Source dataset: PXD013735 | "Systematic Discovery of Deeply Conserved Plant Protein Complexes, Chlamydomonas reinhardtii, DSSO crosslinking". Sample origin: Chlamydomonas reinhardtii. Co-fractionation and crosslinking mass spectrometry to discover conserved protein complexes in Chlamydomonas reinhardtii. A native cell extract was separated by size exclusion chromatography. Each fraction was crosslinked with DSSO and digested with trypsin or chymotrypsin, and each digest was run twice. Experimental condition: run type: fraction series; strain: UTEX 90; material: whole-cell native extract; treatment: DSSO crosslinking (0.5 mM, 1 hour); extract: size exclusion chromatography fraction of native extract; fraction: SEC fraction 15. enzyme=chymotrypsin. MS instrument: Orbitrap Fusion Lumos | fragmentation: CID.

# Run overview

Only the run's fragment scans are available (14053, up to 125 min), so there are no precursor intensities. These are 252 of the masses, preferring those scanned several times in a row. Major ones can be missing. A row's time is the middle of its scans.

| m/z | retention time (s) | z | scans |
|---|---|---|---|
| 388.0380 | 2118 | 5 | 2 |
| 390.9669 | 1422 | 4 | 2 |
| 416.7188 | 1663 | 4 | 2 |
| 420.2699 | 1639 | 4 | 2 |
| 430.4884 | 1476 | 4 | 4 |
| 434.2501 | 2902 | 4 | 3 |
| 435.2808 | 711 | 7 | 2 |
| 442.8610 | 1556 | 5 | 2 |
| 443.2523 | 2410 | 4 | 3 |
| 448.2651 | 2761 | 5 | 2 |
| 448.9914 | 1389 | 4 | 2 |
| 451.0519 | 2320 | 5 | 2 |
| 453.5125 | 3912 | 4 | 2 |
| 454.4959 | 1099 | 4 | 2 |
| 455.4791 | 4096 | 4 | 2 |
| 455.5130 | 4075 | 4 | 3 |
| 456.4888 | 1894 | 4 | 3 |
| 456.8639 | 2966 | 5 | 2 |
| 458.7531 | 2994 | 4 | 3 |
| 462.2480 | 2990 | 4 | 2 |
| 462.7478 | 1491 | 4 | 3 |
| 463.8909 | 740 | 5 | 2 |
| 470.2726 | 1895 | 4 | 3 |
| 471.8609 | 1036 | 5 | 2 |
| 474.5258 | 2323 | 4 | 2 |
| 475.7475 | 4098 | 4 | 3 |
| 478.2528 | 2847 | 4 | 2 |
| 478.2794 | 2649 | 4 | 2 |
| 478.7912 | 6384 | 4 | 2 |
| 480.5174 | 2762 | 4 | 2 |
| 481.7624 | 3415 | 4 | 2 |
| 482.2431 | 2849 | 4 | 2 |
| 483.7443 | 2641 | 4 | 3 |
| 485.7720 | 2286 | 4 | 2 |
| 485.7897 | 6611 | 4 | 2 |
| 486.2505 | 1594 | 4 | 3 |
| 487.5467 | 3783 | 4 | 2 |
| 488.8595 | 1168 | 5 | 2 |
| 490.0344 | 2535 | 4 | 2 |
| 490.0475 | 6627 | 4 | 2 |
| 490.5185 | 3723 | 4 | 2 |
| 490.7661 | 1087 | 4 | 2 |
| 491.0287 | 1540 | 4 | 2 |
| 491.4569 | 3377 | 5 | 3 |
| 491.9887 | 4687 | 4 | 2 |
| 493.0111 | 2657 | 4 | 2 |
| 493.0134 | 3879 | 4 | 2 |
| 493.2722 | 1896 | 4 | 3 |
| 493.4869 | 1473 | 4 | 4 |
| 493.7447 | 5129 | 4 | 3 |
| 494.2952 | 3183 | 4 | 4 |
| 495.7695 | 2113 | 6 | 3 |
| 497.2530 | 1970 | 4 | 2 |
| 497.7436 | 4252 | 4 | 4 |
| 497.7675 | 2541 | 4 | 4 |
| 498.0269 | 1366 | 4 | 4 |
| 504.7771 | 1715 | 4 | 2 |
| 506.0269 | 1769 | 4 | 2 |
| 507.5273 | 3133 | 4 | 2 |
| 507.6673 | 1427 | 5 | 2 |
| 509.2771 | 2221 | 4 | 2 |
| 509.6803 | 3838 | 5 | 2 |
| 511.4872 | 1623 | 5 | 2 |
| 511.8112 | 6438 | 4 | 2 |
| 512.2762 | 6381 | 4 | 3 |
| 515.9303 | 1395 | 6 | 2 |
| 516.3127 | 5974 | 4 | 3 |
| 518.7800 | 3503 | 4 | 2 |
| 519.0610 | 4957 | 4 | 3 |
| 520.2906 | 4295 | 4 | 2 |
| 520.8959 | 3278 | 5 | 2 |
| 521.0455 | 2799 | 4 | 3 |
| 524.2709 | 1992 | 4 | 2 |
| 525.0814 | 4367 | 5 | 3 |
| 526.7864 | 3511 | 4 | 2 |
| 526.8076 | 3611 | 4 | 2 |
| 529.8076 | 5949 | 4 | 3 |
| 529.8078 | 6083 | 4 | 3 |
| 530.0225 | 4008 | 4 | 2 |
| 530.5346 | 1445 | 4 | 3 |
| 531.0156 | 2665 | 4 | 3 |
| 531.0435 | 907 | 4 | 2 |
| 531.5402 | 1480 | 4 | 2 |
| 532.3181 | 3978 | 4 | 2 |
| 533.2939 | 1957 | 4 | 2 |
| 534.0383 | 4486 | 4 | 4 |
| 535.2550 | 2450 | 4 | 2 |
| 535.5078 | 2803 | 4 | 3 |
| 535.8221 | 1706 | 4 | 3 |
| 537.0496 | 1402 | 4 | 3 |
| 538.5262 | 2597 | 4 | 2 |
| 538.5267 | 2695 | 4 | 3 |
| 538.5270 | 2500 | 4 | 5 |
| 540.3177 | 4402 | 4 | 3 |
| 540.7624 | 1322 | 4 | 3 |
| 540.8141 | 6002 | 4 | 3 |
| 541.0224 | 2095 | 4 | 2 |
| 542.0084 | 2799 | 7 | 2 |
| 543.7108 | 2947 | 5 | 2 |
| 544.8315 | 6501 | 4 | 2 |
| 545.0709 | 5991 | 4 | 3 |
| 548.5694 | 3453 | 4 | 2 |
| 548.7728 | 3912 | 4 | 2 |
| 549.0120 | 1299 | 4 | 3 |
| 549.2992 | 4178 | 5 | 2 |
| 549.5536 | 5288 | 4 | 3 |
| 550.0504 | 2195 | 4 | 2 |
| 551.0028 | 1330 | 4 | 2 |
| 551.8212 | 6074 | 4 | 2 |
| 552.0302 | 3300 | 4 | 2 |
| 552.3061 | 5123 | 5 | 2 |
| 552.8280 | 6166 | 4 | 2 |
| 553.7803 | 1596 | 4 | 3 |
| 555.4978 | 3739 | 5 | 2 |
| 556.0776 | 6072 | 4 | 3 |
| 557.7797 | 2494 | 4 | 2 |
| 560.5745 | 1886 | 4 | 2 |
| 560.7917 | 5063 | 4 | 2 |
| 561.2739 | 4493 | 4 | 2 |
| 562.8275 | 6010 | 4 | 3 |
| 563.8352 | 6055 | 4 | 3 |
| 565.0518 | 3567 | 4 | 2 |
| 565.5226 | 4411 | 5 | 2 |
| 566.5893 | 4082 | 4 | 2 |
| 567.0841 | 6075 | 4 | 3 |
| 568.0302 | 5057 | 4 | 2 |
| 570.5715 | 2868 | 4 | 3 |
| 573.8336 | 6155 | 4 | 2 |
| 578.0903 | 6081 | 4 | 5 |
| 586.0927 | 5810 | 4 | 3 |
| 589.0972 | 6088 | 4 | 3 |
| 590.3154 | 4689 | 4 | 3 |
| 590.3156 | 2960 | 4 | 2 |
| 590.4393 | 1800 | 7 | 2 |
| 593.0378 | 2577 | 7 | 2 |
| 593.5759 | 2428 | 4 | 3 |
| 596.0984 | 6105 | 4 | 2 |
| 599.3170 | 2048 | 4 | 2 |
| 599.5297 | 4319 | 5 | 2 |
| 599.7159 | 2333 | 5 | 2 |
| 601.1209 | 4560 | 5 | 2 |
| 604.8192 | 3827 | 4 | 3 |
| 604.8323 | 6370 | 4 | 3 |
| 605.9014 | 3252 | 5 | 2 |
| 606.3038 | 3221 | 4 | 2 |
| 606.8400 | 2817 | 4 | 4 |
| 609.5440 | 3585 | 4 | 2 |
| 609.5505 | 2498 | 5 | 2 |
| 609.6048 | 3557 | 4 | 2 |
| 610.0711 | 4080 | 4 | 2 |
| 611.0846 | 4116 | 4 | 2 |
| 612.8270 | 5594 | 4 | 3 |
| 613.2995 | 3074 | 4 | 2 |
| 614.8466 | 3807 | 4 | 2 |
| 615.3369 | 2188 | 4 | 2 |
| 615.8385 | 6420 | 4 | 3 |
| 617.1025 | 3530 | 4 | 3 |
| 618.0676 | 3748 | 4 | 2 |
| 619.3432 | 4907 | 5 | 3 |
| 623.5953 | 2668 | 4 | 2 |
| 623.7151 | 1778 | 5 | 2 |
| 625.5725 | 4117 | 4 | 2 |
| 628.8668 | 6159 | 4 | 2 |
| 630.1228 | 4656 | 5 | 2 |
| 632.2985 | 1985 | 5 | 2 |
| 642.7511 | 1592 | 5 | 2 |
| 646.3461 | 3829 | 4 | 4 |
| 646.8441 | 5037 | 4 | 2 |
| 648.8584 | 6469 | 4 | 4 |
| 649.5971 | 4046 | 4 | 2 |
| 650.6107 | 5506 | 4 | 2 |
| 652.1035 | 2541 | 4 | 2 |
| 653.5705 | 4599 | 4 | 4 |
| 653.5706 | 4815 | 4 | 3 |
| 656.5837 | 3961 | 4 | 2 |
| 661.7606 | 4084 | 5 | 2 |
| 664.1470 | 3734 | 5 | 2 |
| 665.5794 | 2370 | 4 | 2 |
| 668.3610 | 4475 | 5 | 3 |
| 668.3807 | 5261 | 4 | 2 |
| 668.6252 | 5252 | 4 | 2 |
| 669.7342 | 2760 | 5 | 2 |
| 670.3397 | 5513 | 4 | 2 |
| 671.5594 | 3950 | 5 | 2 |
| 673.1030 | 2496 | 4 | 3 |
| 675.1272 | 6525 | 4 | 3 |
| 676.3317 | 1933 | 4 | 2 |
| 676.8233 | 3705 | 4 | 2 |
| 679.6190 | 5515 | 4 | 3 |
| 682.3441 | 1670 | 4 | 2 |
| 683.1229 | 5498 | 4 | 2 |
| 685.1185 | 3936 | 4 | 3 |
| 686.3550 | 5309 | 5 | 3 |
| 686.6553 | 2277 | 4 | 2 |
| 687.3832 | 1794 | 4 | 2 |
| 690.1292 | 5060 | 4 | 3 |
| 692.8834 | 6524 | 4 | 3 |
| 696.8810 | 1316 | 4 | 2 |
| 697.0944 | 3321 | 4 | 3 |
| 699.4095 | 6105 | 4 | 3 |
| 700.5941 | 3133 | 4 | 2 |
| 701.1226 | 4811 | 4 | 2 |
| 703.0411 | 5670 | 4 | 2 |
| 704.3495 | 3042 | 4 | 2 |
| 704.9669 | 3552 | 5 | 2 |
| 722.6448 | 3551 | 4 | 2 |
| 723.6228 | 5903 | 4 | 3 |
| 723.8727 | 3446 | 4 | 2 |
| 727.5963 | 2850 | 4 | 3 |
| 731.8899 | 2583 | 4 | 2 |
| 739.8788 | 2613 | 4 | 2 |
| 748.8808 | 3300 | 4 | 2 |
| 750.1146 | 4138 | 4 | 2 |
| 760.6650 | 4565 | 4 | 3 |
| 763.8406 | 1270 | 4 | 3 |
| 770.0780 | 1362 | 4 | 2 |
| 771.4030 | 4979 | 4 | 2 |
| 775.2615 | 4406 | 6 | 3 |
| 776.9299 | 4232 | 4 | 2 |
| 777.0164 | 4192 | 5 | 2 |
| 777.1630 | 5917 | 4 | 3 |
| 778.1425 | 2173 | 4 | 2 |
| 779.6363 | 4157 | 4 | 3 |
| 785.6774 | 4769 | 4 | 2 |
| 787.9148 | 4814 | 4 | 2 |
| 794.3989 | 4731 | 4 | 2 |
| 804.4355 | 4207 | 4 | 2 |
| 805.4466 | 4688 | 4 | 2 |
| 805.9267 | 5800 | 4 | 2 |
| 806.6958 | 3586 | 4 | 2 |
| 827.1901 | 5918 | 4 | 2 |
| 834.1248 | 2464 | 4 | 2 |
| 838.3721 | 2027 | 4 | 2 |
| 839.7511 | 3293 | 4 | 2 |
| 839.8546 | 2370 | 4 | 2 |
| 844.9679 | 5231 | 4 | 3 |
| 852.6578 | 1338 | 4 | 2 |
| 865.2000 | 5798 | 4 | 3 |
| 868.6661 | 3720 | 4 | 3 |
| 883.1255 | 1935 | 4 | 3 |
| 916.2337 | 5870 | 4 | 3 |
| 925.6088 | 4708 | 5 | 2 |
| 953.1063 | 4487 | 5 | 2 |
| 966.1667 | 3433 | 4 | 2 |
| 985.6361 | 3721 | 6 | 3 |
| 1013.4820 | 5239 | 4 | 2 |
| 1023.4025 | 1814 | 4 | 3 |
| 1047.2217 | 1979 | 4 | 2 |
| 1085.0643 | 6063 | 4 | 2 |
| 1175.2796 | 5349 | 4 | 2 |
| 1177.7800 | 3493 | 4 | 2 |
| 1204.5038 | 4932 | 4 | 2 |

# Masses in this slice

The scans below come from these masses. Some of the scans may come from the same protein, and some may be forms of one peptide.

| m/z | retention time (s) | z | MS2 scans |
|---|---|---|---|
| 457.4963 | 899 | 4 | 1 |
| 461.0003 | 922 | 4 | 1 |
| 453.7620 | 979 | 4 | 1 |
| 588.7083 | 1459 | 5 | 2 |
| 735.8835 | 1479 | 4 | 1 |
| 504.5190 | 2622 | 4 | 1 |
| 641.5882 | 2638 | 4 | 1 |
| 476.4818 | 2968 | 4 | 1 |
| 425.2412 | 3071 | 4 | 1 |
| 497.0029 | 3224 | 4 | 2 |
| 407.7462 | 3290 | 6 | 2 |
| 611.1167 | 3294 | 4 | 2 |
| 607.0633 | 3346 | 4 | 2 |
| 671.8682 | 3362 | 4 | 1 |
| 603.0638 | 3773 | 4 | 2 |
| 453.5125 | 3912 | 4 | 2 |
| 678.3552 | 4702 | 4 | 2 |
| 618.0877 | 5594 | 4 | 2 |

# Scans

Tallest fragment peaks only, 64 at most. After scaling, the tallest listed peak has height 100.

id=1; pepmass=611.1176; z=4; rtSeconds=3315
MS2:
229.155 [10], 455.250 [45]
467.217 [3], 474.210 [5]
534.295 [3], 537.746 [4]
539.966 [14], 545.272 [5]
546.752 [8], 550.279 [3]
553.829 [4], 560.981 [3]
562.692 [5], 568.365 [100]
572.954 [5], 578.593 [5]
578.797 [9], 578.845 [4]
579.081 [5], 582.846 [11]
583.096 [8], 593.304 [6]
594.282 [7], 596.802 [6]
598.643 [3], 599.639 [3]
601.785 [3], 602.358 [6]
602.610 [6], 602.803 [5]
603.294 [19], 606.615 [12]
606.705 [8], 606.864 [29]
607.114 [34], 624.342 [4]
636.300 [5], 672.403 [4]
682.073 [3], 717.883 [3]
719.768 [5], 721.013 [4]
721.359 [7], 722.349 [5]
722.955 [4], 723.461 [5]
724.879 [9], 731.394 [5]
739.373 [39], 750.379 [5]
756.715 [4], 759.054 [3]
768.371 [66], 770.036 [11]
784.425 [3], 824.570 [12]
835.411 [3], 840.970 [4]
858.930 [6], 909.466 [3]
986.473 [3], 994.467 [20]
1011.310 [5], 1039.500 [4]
Best hit: QRLPEDLQPRLRDKLVPRVL
Conf.: fairly high, 90%
Protein: Guanine nucleotide-binding protein subunit beta-like protein (CHLRE_12g495650v5, A0A2K3D224)
Fragment ions:
y(7) 824.570
y(14) 3+ 568.365
y(15) 3+ 606.705
y(17) 3+ 682.073
y(18) 3+ 719.768
b(5) 624.342
b(6) 739.373
b(13) 3+ 539.966
y(12)-NH3 2+ 722.955
b(6)-H2O 721.359
b(6)-NH3 722.349
p-H2O 4+ 606.615
p-NH3 4+ 606.864
p-NH3 4+ iso1 607.114
y(12)-NH3 2+ iso1 723.461

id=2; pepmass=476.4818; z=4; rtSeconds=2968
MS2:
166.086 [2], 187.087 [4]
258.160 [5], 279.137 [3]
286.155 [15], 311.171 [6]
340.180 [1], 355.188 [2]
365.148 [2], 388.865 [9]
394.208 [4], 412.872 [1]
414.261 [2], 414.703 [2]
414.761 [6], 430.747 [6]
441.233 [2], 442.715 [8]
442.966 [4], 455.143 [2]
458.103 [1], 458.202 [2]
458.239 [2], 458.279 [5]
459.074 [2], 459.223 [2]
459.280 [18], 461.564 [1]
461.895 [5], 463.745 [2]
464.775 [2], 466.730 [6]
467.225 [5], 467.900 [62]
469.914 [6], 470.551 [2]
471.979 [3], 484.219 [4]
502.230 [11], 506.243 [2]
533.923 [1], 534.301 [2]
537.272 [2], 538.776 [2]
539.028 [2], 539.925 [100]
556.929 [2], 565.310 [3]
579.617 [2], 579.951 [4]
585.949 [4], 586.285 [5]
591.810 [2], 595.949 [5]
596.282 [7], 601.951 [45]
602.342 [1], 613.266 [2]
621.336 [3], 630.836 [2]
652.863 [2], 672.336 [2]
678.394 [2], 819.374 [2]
Best hit: VWTDGRDEEHLSRGVF
Conf.: high, 99%
Protein: fumarate hydratase (CHLRE_06g254400v5, A8HYA9)
Fragment ions:
y(1) 166.086
y(5) 565.310
y(6) 678.394
y(9) 2+ 537.272
y(12) 3+ 467.900
y(13) 3+ 506.243
y(14) 3+ 539.925
y(15) 3+ 601.951
b(2) 286.155
b(4) 502.230
b(10) 2+ 613.266
b(15) 3+ 579.951
y(8)-H2O 2+ 463.745
b(4)-H2O 484.219
a(2) 258.160
p-H2O 4+ 471.979
int. GRDE 458.202
int. EHLS 467.225

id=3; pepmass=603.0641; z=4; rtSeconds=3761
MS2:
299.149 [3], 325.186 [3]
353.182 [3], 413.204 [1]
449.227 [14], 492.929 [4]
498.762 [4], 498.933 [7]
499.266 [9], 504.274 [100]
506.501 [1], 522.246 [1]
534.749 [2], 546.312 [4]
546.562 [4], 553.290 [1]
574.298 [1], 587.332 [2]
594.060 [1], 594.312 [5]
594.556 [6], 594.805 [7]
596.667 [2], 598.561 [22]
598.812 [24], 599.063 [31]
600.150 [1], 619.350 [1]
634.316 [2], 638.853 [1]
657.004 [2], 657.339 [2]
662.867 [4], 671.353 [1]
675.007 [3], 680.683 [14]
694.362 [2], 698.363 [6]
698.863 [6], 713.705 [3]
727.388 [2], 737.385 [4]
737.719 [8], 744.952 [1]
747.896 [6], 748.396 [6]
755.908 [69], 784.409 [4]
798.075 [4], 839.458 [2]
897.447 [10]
Best hit: QAAVARNMNESLKVPEFRVSY
Conf.: high, 99%
Protein: Dihydrolipoamide acetyltransferase component of pyruvate dehydrogenase complex (CHLRE_03g158900v5, A0A2K3DW88)
Fragment ions:
y(5) 671.353
y(7) 897.447
y(7) 2+ 449.227
y(8) 2+ 498.762
y(10) 2+ 619.350
y(11) 2+ 662.867
y(12) 2+ 727.388
y(13) 2+ 784.409
y(16) 3+ 657.004
y(17) 3+ 680.683
y(18) 3+ 713.705
y(19) 3+ 737.385
y(19) 4+ 553.290
b(4)-NH3 353.182
b(7)-NH3 694.362
b(8)-NH3 2+ 413.204
b(10)-NH3 2+ 534.749
b(12)-H2O 2+ 634.316
b(13)-H2O 2+ 698.363
b(14)-H2O 2+ 747.896
p-H2O 4+ 598.561
p-NH3 4+ 598.812
p-NH3 4+ iso1 599.063
y(16) 3+ iso1 657.339
b(13)-H2O 2+ iso1 698.863
y(19) 3+ iso1 737.719
b(14)-H2O 2+ iso1 748.396

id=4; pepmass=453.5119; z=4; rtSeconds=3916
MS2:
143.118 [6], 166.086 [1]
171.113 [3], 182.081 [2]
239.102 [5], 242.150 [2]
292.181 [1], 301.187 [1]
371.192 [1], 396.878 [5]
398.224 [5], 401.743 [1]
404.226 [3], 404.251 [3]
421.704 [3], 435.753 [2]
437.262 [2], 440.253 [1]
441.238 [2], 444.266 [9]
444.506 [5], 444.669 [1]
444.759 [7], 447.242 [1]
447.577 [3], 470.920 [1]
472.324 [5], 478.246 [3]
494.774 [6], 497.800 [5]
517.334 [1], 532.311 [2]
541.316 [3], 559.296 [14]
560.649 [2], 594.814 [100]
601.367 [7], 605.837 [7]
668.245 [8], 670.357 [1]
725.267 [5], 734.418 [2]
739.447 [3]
Best hit: KVKLPADLESEEARLL
Conf.: fairly high, 90%
Protein: Lysine--tRNA ligase (CHLRE_03g160500v5, A8J7C8)
Fragment ions:
y(4) 472.324
y(5) 601.367
y(5) 2+ 301.187
b(9) 2+ 497.800
b(10) 2+ 541.316
b(11) 2+ 605.837
b(11) 3+ 404.226
b(12) 2+ 670.357
b(12) 3+ 447.242
b(13) 3+ 470.920
b(15) 3+ 560.649
y(5)-H2O 2+ 292.181
b(10)-H2O 2+ 532.311

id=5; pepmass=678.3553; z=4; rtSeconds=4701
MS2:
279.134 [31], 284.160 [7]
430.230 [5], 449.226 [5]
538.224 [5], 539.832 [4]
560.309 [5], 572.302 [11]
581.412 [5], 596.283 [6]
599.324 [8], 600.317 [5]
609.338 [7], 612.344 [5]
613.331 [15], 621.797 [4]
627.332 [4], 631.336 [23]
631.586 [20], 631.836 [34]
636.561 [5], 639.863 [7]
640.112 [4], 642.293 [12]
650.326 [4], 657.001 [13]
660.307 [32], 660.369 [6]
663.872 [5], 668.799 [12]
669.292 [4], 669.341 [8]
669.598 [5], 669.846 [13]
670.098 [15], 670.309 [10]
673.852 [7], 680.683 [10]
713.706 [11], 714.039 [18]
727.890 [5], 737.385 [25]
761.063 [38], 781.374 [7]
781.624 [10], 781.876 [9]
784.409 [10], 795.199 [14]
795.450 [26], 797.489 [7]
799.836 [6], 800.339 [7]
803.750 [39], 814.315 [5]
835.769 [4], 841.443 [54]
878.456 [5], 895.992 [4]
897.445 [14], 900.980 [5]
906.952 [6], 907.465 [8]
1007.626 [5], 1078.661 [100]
Relative to scan 3, this peptide measures about 301.16 Da heavier. Recurring here: that scan's y(7), y(7) 2+, y(13) 2+, y(16) 3+, y(18) 3+ and y(19) 3+.
Best hit: STLQAAVARNMNESLKVPEFRVSY
Conf.: fairly high, 90%
Protein: Dihydrolipoamide acetyltransferase component of pyruvate dehydrogenase complex (CHLRE_03g158900v5, A0A2K3DW88)
Fragment ions:
y(7) 897.445
y(7) 2+ 449.226
y(13) 2+ 784.409
y(15) 2+ 906.952
y(16) 3+ 657.001
y(18) 3+ 713.706
y(19) 3+ 737.385
y(20) 3+ 761.063
y(21) 3+ 803.750
y(22) 3+ 841.443
y(22) 4+ 631.336
b(4) 430.230
b(6) 572.302
b(19) 3+ 680.683
b(3)-H2O 284.160
p-H2O 4+ 673.852
y(22) 4+ iso1 631.586
y(22) 4+ iso2 631.836
y(18) 3+ iso1 714.039

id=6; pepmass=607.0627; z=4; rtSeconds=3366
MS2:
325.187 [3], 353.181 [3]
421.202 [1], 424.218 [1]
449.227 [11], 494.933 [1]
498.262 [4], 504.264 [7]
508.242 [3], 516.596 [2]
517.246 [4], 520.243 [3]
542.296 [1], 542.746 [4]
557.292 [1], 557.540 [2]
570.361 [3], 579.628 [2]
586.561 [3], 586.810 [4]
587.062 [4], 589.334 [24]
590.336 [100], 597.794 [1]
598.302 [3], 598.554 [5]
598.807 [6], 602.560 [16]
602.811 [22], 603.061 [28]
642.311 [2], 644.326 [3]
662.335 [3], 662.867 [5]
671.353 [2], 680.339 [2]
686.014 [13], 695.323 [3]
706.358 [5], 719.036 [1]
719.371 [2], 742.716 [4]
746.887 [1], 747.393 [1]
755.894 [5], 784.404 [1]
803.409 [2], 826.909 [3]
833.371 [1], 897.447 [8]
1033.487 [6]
Relative to scan 3, this peptide measures about 15.99 Da heavier. Recurring here: that scan's y(5), y(7), y(7) 2+, y(11) 2+ and y(13) 2+. Shifted by that mass, divided by the ion's charge: that scan's y(16) 3+ to 662.335, y(17) 3+ to 686.014, y(18) 3+ to 719.036, y(19) 3+ to 742.716, y(19) 4+ to 557.292.
Best hit: QAAVARNM[+15.9949]NESLKVPEFRVSY
Conf.: fairly high, 90%
Protein: Dihydrolipoamide acetyltransferase component of pyruvate dehydrogenase complex (CHLRE_03g158900v5, A0A2K3DW88)
Fragment ions:
y(5) 671.353
y(7) 897.447
y(7) 2+ 449.227
y(11) 2+ 662.867
y(13) 2+ 784.404
y(16) 3+ 662.335
y(17) 3+ 686.014
y(18) 3+ 719.036
y(19) 3+ 742.716
y(19) 4+ 557.292
b(4)-NH3 353.181
b(5)-NH3 424.218
b(8)-NH3 2+ 421.202
b(10)-NH3 2+ 542.746
b(12)-H2O 2+ 642.311
b(13)-H2O 2+ 706.358
b(14)-H2O 2+ 755.894
p-H2O 4+ 602.560
p-NH3 4+ 602.811
y(19) 4+ iso1 557.540
p-NH3 4+ iso1 603.061
y(18) 3+ iso1 719.371

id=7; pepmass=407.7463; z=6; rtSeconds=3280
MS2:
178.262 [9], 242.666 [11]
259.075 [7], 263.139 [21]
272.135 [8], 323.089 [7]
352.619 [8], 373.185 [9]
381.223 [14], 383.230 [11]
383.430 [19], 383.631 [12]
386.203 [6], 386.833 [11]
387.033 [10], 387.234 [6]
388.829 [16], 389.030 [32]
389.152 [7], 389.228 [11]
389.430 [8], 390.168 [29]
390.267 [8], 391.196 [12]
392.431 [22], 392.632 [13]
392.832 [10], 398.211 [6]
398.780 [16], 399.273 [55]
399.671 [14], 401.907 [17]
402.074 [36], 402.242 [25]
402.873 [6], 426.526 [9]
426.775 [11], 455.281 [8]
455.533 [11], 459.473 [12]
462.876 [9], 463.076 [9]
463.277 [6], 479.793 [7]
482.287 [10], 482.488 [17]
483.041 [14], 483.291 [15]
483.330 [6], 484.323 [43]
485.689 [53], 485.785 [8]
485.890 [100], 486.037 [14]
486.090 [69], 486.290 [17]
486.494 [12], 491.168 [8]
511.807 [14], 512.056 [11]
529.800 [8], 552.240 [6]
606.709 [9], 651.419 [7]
Best hit: QRLPEDLQPRLRDKLVPRVL
Conf.: low, 60%
Protein: Guanine nucleotide-binding protein subunit beta-like protein (CHLRE_12g495650v5, A0A2K3D224), if the peptide is right
Fragment ions:
y(4) 484.323
y(4) 2+ 242.666
y(15) 3+ 606.709
b(3)-NH3 381.223

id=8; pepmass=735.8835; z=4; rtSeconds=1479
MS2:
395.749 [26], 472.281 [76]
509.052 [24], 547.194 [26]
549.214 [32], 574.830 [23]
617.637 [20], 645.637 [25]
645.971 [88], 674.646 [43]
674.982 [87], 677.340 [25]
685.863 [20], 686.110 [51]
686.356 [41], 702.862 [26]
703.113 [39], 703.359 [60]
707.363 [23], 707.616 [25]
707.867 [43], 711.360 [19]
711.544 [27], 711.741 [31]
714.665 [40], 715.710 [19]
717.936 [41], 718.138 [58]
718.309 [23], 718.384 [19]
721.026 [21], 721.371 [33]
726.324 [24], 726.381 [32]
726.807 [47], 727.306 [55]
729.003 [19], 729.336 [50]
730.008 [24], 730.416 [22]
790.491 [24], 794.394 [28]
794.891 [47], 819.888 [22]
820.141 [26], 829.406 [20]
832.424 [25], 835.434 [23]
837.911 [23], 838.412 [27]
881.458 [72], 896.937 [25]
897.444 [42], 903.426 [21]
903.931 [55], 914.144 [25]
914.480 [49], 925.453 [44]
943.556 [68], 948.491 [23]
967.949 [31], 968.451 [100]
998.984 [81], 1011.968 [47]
Best hit: AQVHNEC[+57.0215]KRGDIVGVEGFPGKSKKGEL selected as M+1
Conf.: low, 60%
Protein: Lysine--tRNA ligase (CHLRE_03g160500v5, A8J7C8), if the peptide is right
Fragment ions:
y(9) 943.556
y(9) 2+ 472.281
y(23) 3+ 835.434
y(25) 3+ 914.144
y(25) 4+ 685.863
b(15) 2+ 832.424
b(16) 2+ 896.937
b(17) 2+ 925.453
b(18) 2+ 998.984
y(25) 4+ iso1 686.110
y(25) 4+ iso2 686.356
b(16) 2+ iso1 897.444
y(25) 3+ iso1 914.480

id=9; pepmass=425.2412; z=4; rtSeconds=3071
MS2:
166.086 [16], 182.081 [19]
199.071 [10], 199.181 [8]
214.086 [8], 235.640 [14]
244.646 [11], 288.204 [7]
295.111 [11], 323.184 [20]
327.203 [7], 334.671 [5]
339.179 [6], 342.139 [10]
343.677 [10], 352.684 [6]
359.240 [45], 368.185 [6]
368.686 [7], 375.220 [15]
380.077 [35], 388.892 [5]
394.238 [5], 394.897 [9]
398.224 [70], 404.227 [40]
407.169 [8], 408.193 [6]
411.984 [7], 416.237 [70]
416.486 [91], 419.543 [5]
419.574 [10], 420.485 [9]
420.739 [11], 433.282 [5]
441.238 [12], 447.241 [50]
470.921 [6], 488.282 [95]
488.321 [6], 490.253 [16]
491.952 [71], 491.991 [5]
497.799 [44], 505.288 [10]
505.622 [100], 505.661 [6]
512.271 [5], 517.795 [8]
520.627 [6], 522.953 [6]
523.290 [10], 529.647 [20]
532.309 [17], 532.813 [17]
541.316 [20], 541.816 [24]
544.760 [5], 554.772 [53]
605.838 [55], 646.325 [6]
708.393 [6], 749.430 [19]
Against scan 4, the neutral mass is about 113.08 Da lighter. Shared peaks include scan 4's b(9) 2+, b(10) 2+, b(11) 2+, b(11) 3+, b(12) 3+ and b(13) 3+. Moved by the same mass, divided by the ion's charge: scan 4's b(15) 3+ to 522.953 (b(14) 3+ here), y(4) to 359.240 (y(3) here), y(5) to 488.282 (y(4) here), y(5) 2+ to 244.646 (y(4) 2+ here).
Best hit: KVKLPADLESEEARL
Conf.: high, 99%
Protein: Lysine--tRNA ligase (CHLRE_03g160500v5, A8J7C8)
Fragment ions:
y(2) 288.204
y(3) 359.240
y(4) 488.282
y(4) 2+ 244.646
y(6) 2+ 352.684
b(8) 2+ 433.282
b(9) 2+ 497.799
b(10) 2+ 541.316
b(11) 2+ 605.838
b(11) 3+ 404.227
b(12) 3+ 447.241
b(13) 3+ 470.921
b(14) 3+ 522.953
y(4)-H2O 2+ 235.640
y(6)-H2O 2+ 343.677
y(7)-H2O 2+ 408.193
b(10)-H2O 2+ 532.309
p-H2O 4+ 420.739
b(14) 3+ iso1 523.290
b(10)-H2O 2+ iso1 532.813
b(10) 2+ iso1 541.816

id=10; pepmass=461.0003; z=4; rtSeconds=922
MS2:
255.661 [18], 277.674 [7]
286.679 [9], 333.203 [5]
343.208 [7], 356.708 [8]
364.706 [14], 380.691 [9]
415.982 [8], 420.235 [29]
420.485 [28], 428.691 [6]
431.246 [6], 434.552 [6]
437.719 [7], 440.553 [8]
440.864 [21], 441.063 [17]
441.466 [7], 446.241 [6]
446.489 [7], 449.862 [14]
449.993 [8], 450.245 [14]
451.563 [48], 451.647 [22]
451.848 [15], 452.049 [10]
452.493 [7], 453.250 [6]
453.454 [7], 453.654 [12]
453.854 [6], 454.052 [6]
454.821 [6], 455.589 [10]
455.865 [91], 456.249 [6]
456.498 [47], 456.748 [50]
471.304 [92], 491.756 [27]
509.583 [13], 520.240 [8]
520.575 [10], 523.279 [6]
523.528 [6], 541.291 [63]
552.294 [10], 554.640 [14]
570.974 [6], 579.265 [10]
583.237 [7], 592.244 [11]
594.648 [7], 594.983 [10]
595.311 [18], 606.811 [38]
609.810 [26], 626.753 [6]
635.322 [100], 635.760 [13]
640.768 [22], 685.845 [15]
Best hit: RVSKTGMVSRTQTRAY
Conf.: fairly high, 90%
Protein: a variant or close relative of 3-carboxymuconate cyclase (CHLRE_06g265300v5, A0A2K3DMY6)
Fragment ions:
y(8) 2+ 491.756
y(9) 2+ 541.291
y(10) 2+ 606.811
y(11) 2+ 635.322
y(12) 2+ 685.845
b(3) 343.208
b(4) 471.304
b(5) 2+ 286.679
b(5)-H2O 2+ 277.674
p-H2O 4+ 456.498
p-NH3 4+ 456.748

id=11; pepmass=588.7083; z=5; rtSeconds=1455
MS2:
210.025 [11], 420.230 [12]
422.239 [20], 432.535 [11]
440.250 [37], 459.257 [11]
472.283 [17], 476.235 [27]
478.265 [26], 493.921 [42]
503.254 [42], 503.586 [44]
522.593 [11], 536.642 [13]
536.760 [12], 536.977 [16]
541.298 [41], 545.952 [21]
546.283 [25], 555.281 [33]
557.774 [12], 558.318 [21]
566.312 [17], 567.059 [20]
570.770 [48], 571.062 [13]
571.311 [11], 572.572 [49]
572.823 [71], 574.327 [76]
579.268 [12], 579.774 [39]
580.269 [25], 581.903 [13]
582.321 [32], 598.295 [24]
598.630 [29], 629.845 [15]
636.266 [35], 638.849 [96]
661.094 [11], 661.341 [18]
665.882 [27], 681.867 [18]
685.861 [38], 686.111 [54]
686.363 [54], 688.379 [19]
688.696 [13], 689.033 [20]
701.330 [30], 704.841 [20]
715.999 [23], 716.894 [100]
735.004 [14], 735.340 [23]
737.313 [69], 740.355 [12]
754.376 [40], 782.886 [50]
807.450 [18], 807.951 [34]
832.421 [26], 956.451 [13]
Best hit: AQVHNEC[+57.0215]KRGDIVGVEGFPGKSKKGEL
Conf.: fairly high, 90%
Protein: Lysine--tRNA ligase (CHLRE_03g160500v5, A8J7C8)
Fragment ions:
y(9) 2+ 472.283
y(11) 2+ 574.327
y(12) 2+ 638.849
y(13) 2+ 688.379
y(13) 3+ 459.257
y(14) 2+ 716.894
y(14) 3+ 478.265
b(11) 3+ 432.535
b(12) 2+ 704.841
b(13) 2+ 754.376
b(13) 3+ 503.254
b(14) 2+ 782.886
b(15) 2+ 832.421
b(15) 3+ 555.281
b(16) 3+ 598.295
y(12)-H2O 2+ 629.845
b(13) 3+ iso1 503.586
b(16) 3+ iso1 598.630

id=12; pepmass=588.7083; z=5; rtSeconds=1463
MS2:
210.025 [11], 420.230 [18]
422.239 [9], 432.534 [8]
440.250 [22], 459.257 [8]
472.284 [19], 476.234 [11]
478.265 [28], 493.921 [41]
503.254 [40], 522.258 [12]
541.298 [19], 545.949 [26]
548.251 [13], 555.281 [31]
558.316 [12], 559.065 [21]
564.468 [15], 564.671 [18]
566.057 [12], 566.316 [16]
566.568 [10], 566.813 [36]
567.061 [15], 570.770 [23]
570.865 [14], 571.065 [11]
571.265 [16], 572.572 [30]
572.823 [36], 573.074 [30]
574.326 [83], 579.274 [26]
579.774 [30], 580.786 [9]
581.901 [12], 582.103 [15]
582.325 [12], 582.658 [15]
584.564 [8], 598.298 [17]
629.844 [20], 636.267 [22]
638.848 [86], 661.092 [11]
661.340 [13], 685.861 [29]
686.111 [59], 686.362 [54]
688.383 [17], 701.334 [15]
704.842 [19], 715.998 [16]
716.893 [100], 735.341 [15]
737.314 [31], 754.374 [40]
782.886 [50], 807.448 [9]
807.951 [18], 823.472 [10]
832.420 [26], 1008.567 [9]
Same precursor as scan 11 and at about the same time. The peaks in common include scan 11's b(16) 3+, y(9) 2+, y(11) 2+, y(12) 2+, y(13) 2+, y(13) 3+, y(14) 2+ and y(14) 3+.
Best hit: AQVHNEC[+57.0215]KRGDIVGVEGFPGKSKKGEL
Conf.: fairly high, 90%
Protein: Lysine--tRNA ligase (CHLRE_03g160500v5, A8J7C8)
Fragment ions:
y(9) 2+ 472.284
y(11) 2+ 574.326
y(12) 2+ 638.848
y(13) 2+ 688.383
y(13) 3+ 459.257
y(14) 2+ 716.893
y(14) 3+ 478.265
b(11) 3+ 432.534
b(12) 2+ 704.842
b(13) 2+ 754.374
b(13) 3+ 503.254
b(14) 2+ 782.886
b(14) 3+ 522.258
b(15) 2+ 832.420
b(15) 3+ 555.281
b(16) 3+ 598.298
y(12)-H2O 2+ 629.844

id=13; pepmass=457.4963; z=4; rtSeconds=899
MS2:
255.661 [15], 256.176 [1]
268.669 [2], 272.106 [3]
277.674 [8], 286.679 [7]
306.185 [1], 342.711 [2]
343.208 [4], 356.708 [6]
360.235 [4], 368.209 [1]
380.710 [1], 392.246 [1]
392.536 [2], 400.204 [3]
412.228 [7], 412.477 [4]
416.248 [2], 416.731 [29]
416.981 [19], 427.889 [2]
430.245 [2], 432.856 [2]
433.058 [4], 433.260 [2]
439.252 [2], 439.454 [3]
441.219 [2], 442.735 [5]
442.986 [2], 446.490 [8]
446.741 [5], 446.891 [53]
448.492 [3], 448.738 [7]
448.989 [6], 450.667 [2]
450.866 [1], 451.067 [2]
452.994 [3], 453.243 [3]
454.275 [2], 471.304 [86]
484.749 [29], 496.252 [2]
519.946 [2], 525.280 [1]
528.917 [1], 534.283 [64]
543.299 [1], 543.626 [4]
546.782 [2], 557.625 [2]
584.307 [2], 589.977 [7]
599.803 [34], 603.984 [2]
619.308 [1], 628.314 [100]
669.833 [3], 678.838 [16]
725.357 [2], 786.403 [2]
Best hit: RVSKTGMVSRTQSRAY
Conf.: high, 99%
Protein: 3-carboxymuconate cyclase (CHLRE_06g265300v5, A0A2K3DMY6)
Fragment ions:
y(4) 496.252
y(6) 725.357
y(8) 2+ 484.749
y(9) 2+ 534.283
y(10) 2+ 599.803
y(10) 3+ 400.204
y(11) 2+ 628.314
y(12) 2+ 678.838
y(14) 2+ 786.403
y(15) 3+ 557.625
b(2) 256.176
b(3) 343.208
b(4) 471.304
b(5) 2+ 286.679
b(7) 2+ 380.710
b(8) 2+ 430.245
b(10) 3+ 368.209
y(9)-H2O 2+ 525.280
y(11)-H2O 2+ 619.308
y(12)-H2O 2+ 669.833
b(4)-NH3 454.275
b(5)-H2O 2+ 277.674
b(6)-H2O 2+ 306.185
b(10)-NH3 2+ 543.299
p-H2O 4+ 452.994
p-NH3 4+ 453.243
int. VSKT 416.248

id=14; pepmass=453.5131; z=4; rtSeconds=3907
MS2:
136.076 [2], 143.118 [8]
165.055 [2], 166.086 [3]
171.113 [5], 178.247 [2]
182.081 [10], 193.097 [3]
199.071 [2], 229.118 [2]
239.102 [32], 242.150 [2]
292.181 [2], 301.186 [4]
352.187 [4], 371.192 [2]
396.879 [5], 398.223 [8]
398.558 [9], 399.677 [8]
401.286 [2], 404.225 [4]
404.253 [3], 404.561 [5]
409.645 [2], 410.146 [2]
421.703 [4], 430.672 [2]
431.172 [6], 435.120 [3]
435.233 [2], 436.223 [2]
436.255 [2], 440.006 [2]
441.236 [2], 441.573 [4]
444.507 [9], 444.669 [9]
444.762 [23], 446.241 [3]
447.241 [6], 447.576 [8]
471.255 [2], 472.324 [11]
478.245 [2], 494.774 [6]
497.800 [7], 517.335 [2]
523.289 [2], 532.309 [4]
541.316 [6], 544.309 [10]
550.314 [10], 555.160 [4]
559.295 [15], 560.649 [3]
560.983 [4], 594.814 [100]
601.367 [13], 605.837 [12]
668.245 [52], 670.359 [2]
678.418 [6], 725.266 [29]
Same precursor as scan 4 and at about the same time. Shared peaks include scan 4's b(11) 2+, b(11) 3+, b(12) 2+, b(12) 3+, b(15) 3+, y(4), y(5) and y(5) 2+.
Best hit: KVKLPADLESEEARLL
Conf.: fairly high, 90%
Protein: Lysine--tRNA ligase (CHLRE_03g160500v5, A8J7C8)
Fragment ions:
y(3) 401.286
y(4) 472.324
y(5) 601.367
y(5) 2+ 301.186
b(9) 2+ 497.800
b(10) 2+ 541.316
b(11) 2+ 605.837
b(11) 3+ 404.225
b(12) 2+ 670.359
b(12) 3+ 447.241
b(15) 3+ 560.649
y(5)-H2O 2+ 292.181
b(10)-H2O 2+ 532.309
b(11) 3+ iso1 404.561
b(12) 3+ iso1 447.576
b(15) 3+ iso1 560.983

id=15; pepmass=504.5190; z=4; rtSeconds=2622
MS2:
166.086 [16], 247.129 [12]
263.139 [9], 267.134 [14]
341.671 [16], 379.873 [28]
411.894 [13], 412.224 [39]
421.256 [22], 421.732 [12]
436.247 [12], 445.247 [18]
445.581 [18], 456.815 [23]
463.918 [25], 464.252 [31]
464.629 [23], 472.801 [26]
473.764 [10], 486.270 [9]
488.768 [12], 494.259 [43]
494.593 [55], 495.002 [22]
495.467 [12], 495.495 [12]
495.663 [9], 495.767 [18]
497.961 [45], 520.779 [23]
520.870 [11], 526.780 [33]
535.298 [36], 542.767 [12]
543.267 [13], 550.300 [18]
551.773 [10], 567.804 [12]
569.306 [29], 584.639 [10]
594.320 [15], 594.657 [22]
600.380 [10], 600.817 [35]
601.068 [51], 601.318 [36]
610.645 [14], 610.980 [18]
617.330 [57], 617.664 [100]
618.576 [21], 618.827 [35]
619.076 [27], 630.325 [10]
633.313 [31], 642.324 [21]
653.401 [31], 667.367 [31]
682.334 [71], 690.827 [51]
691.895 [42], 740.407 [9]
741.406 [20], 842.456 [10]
Best hit: SFPHAKISTAPPVM[+15.9949]NRVF
Conf.: high, 99%
Protein: ATP-dependent Clp protease proteolytic subunit (CHLRE_14g619100v5, A0A2K3CXW8)
Fragment ions:
y(1) 166.086
y(3) 421.256
y(4) 535.298
y(5) 682.334
y(5) 2+ 341.671
y(15) 2+ 842.456
y(15) 4+ 421.732
y(16) 3+ 594.320
b(10) 2+ 520.779
b(11) 2+ 569.306
b(11) 3+ 379.873
b(12) 3+ 412.224
b(13) 2+ 667.367
b(13) 3+ 445.247
b(14) 3+ 494.259
b(17) 3+ 617.330
b(13) 3+ iso1 445.581
b(14) 3+ iso1 494.593
y(16) 3+ iso1 594.657
b(17) 3+ iso1 617.664

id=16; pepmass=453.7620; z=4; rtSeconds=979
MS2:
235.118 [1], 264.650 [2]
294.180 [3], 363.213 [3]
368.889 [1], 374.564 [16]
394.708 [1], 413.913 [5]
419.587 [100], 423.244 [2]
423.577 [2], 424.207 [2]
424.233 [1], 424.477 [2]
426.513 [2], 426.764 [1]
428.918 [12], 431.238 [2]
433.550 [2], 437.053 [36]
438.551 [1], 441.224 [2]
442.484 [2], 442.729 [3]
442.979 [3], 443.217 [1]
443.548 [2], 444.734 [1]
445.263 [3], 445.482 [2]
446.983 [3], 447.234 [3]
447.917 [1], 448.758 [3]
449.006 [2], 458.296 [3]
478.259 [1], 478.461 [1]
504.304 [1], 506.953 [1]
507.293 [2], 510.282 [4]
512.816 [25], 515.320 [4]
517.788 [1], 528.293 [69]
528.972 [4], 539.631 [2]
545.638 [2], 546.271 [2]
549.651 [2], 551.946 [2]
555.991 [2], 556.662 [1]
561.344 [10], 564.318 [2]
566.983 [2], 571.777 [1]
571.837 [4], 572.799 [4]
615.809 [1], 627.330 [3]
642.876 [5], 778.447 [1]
Best hit: INAKKAKGVNPYPHKF
Conf.: high, 99%
Protein: Lysine--tRNA ligase (CHLRE_03g160500v5, A8J7C8)
Fragment ions:
y(2) 294.180
y(3) 431.238
y(4) 528.293
y(4) 2+ 264.650
y(6) 2+ 394.708
y(14) 3+ 528.972
y(15) 3+ 566.983
b(10) 2+ 512.816
b(11) 2+ 561.344
b(11) 3+ 374.564
b(12) 2+ 642.876
b(12) 3+ 428.918
b(14) 3+ 506.953
b(15) 3+ 549.651
y(4)-H2O 510.282
y(7)-NH3 2+ 443.217
b(10)-NH3 2+ 504.304
int. PHK 363.213

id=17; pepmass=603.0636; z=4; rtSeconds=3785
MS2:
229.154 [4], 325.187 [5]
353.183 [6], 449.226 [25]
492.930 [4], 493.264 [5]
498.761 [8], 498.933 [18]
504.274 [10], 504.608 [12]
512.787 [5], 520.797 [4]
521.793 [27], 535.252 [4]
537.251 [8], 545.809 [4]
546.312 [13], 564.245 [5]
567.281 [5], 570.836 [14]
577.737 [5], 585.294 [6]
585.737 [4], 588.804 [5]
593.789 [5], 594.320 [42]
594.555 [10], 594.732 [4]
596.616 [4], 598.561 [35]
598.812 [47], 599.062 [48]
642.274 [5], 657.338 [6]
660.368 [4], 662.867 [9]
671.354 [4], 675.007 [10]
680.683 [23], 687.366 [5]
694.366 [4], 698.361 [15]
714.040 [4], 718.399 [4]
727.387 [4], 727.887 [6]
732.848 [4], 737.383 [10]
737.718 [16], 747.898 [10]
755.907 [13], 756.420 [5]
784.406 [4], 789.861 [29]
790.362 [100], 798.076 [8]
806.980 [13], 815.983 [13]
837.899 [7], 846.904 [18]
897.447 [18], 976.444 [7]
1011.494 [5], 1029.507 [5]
Same precursor as scan 3 and at about the same time. Recurring here: scan 3's y(7), y(7) 2+, y(8) 2+, y(11) 2+, y(12) 2+, y(13) 2+, y(17) 3+ and y(19) 3+.
Best hit: QAAVARNMNESLKVPEFRVSY
Conf.: fairly high, 90%
Protein: Dihydrolipoamide acetyltransferase component of pyruvate dehydrogenase complex (CHLRE_03g158900v5, A0A2K3DW88)
Fragment ions:
y(5) 671.354
y(7) 897.447
y(7) 2+ 449.226
y(8) 2+ 498.761
y(11) 2+ 662.867
y(12) 2+ 727.387
y(13) 2+ 784.406
y(17) 3+ 680.683
y(19) 3+ 737.383
b(4)-NH3 353.183
b(7)-NH3 694.366
b(13)-H2O 2+ 698.361
b(14)-H2O 2+ 747.898
p-H2O 4+ 598.561
p-NH3 4+ 598.812
p-NH3 4+ iso1 599.062
y(12) 2+ iso1 727.887
y(19) 3+ iso1 737.718

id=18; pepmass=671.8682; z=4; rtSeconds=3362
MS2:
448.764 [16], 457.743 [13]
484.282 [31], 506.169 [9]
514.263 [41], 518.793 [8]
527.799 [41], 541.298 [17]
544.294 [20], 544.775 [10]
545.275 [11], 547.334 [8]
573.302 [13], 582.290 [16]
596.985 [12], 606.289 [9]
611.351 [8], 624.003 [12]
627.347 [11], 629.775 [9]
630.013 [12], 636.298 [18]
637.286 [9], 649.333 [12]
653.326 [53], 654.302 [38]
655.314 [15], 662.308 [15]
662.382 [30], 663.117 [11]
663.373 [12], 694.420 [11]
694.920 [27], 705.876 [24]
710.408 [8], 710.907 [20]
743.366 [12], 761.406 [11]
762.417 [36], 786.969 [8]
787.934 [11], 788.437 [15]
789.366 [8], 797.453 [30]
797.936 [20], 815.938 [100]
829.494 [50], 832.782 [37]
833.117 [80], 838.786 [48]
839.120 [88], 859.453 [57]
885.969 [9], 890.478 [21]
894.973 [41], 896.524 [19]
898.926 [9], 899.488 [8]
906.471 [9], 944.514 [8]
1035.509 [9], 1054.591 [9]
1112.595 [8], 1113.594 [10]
Best hit: AVGGSKPTVVASPDGMIGVKKVM[+15.9949]NVNL
Conf.: low, 55%
Other candidates: AVGGSKPTVVASPDGM[+15.9949]IGVKKVMNVNL (very low, 35%)
Protein: Dihydrolipoamide acetyltransferase component of pyruvate dehydrogenase complex (CHLRE_03g158900v5, A0A2K3DW88)
Fragment ions for the leading candidate:
y(5) 606.289
y(15) 2+ 815.938
y(15) 3+ 544.294
y(16) 2+ 859.453
y(16) 3+ 573.302
y(17) 2+ 894.973
y(17) 3+ 596.985
y(18) 2+ 944.514
y(25) 3+ 838.786
b(9) 797.453
b(10) 896.524
b(10) 2+ 448.764
b(11) 2+ 484.282
b(12) 1054.591
b(12) 2+ 527.799
b(23) 2+ 1113.594
y(17)-H2O 2+ 885.969
b(12)-H2O 2+ 518.793
y(25) 3+ iso1 839.120

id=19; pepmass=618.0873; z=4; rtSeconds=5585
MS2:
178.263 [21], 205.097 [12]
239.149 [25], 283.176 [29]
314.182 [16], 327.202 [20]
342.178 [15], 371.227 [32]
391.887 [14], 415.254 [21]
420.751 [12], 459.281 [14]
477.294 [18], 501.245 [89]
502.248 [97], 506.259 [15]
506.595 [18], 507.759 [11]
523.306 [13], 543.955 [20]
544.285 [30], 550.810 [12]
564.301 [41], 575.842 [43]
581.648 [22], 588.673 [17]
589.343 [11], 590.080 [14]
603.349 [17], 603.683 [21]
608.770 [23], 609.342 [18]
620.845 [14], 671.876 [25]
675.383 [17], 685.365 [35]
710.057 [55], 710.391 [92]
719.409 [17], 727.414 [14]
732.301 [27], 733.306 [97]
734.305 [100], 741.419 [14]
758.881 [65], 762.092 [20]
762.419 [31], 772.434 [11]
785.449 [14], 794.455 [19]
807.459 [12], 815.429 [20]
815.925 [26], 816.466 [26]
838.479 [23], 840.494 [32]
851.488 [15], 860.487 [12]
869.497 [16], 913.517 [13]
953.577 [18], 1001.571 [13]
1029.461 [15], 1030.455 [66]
Best hit: GGAGVGKTVLIM[+15.9949]ELINNVAKAHGGF
Conf.: fairly high, 90%
Protein: ATP synthase subunit beta, mitochondrial (ATP2, P38482)
Fragment ions:
y(10) 2+ 507.759
y(11) 2+ 564.301
y(12) 2+ 620.845
y(13) 2+ 685.365
y(14) 2+ 758.881
y(14) 3+ 506.259
y(15) 2+ 815.429
y(15) 3+ 543.955
y(16) 3+ 581.648
y(20) 3+ 710.057
y(22) 3+ 762.092
b(5) 342.178
b(9) 727.414
b(10) 840.494
b(10) 2+ 420.751
b(11) 953.577
b(11) 2+ 477.294
b(12) 2+ 550.810
b(14) 2+ 671.876
b(16) 2+ 785.449
y(2)-H2O 205.097
b(9)-NH3 710.391
b(15)-H2O 2+ 719.409
a(5) 314.182
y(14) 3+ iso1 506.595
y(15) 3+ iso1 544.285
y(15) 2+ iso1 815.925

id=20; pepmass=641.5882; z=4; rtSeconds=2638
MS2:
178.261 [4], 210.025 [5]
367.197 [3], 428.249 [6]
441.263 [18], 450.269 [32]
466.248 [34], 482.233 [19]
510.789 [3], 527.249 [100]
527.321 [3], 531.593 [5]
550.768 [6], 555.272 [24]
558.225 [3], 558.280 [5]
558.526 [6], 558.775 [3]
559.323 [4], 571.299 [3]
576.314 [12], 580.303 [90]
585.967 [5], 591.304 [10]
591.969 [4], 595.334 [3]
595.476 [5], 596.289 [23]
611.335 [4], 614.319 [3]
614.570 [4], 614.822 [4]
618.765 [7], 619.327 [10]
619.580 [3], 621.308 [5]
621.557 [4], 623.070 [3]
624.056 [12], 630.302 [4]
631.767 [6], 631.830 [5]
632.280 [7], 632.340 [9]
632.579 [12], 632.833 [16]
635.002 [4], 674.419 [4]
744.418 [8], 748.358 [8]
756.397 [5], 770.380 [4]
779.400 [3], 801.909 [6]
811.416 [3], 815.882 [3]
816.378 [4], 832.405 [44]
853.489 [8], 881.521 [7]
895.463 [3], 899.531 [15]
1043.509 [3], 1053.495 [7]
Best hit: LVKLC[+57.0215]EQHNVNC[+57.0215]PAPQTTARLL selected as M+1
Conf.: fairly high, 90%
Protein: Lysine--tRNA ligase (CHLRE_03g160500v5, A8J7C8)
Fragment ions:
y(6) 674.419
y(8) 899.531
y(8) 2+ 450.269
b(12) 2+ 748.358
b(13) 3+ 531.593
b(14) 2+ 832.405
b(14) 3+ 555.272
y(8)-H2O 881.521
y(8)-H2O 2+ 441.263

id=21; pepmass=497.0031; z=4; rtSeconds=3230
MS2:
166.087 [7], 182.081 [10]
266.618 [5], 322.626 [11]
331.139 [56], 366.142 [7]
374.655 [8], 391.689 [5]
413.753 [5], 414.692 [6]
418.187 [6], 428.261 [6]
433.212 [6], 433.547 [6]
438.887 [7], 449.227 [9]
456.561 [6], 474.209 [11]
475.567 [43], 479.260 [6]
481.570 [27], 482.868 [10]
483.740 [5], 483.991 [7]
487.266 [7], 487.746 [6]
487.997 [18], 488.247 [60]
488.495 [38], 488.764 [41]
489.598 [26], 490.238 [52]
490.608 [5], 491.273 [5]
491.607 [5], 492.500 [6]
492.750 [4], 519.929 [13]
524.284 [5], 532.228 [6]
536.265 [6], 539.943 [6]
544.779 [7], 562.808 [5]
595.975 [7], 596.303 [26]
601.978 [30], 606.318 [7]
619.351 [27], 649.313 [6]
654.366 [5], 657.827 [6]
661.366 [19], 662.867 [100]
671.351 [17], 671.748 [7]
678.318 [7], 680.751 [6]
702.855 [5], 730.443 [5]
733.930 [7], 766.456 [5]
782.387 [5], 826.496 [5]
Against scan 6, the neutral mass is about 440.24 Da lighter. Recurring here: scan 6's y(5), y(7) 2+ and y(11) 2+.
Best hit: RNM[+15.9949]NESLKVPEFRVSY
Conf.: high, 99%
Protein: Dihydrolipoamide acetyltransferase component of pyruvate dehydrogenase complex (CHLRE_03g158900v5, A0A2K3DW88)
Fragment ions:
y(1) 182.081
y(4) 524.284
y(5) 671.351
y(7) 2+ 449.227
y(9) 2+ 562.808
y(10) 2+ 619.351
y(11) 2+ 662.867
b(3) 418.187
b(4) 532.228
b(4) 2+ 266.618
b(5) 2+ 331.139
b(6) 2+ 374.655
b(9) 2+ 544.779
b(11) 2+ 657.827
b(11) 3+ 438.887
b(13) 3+ 539.943
b(15) 3+ 601.978
y(6)-H2O 782.387
b(5)-NH3 2+ 322.626
b(6)-NH3 2+ 366.142
b(9)-NH3 2+ 536.265
b(11)-NH3 2+ 649.313
p-H2O 4+ 492.500
p-NH3 4+ 492.750

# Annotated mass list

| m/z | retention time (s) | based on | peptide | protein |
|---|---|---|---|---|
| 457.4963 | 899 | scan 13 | RVSKTGMVSRTQSRAY | 3-carboxymuconate cyclase (A0A2K3DMY6) |
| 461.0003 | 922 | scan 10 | RVSKTGMVSRTQTRAY | a variant or close relative of 3-carboxymuconate cyclase (A0A2K3DMY6) |
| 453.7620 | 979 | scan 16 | INAKKAKGVNPYPHKF | Lysine--tRNA ligase (A8J7C8) |
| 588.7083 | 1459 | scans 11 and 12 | AQVHNEC[+57.0215]KRGDIVGVEGFPGKSKKGEL | Lysine--tRNA ligase (A8J7C8) |
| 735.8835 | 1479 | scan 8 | AQVHNEC[+57.0215]KRGDIVGVEGFPGKSKKGEL selected as M+1 (uncertain) | Lysine--tRNA ligase (A8J7C8), if the peptide is right |
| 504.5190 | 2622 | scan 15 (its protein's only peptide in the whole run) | SFPHAKISTAPPVM[+15.9949]NRVF | ATP-dependent Clp protease proteolytic subunit (A0A2K3CXW8) (rests on one peptide) |
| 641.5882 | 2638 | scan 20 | LVKLC[+57.0215]EQHNVNC[+57.0215]PAPQTTARLL selected as M+1 | Lysine--tRNA ligase (A8J7C8) |
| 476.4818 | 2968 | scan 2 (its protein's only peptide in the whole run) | VWTDGRDEEHLSRGVF | fumarate hydratase (A8HYA9) (rests on one peptide) |
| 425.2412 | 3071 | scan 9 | KVKLPADLESEEARL | Lysine--tRNA ligase (A8J7C8) |
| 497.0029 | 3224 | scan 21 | RNM[+15.9949]NESLKVPEFRVSY | Dihydrolipoamide acetyltransferase component of pyruvate dehydrogenase complex (A0A2K3DW88) |
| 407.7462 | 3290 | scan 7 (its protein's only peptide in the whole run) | QRLPEDLQPRLRDKLVPRVL (uncertain) | Guanine nucleotide-binding protein subunit beta-like protein (A0A2K3D224), if the peptide is right (rests on one peptide) |
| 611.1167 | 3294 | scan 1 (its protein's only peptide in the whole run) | QRLPEDLQPRLRDKLVPRVL | Guanine nucleotide-binding protein subunit beta-like protein (A0A2K3D224) (rests on one peptide) |
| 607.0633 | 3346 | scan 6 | QAAVARNM[+15.9949]NESLKVPEFRVSY | Dihydrolipoamide acetyltransferase component of pyruvate dehydrogenase complex (A0A2K3DW88) |
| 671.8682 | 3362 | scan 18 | AVGGSKPTVVASPDGMIGVKKVM[+15.9949]NVNL (site uncertain) | Dihydrolipoamide acetyltransferase component of pyruvate dehydrogenase complex (A0A2K3DW88) |
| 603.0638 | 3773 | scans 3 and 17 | QAAVARNMNESLKVPEFRVSY | Dihydrolipoamide acetyltransferase component of pyruvate dehydrogenase complex (A0A2K3DW88) |
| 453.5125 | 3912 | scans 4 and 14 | KVKLPADLESEEARLL | Lysine--tRNA ligase (A8J7C8) |
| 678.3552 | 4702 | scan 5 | STLQAAVARNMNESLKVPEFRVSY | Dihydrolipoamide acetyltransferase component of pyruvate dehydrogenase complex (A0A2K3DW88) |
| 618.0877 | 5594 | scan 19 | GGAGVGKTVLIM[+15.9949]ELINNVAKAHGGF | ATP2 |

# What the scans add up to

- Scans 3, 5, 6, 17, 18 and 21: 4 peptides of Dihydrolipoamide acetyltransferase component of pyruvate dehydrogenase complex (CHLRE_03g158900v5, A0A2K3DW88). These scans cover residues 277-300 and 437-463 of its 494 residues.
- Scans 4, 9, 11, 12, 14, 16 and 20: 5 peptides of Lysine--tRNA ligase (CHLRE_03g160500v5, A8J7C8). These scans cover residues 91-106, 178-204 and 413-450 of its 591 residues. Scan 8 may belong here too.
- Scans 10 and 13: 2 peptides of 3-carboxymuconate cyclase (CHLRE_06g265300v5, A0A2K3DMY6) or of its close relatives.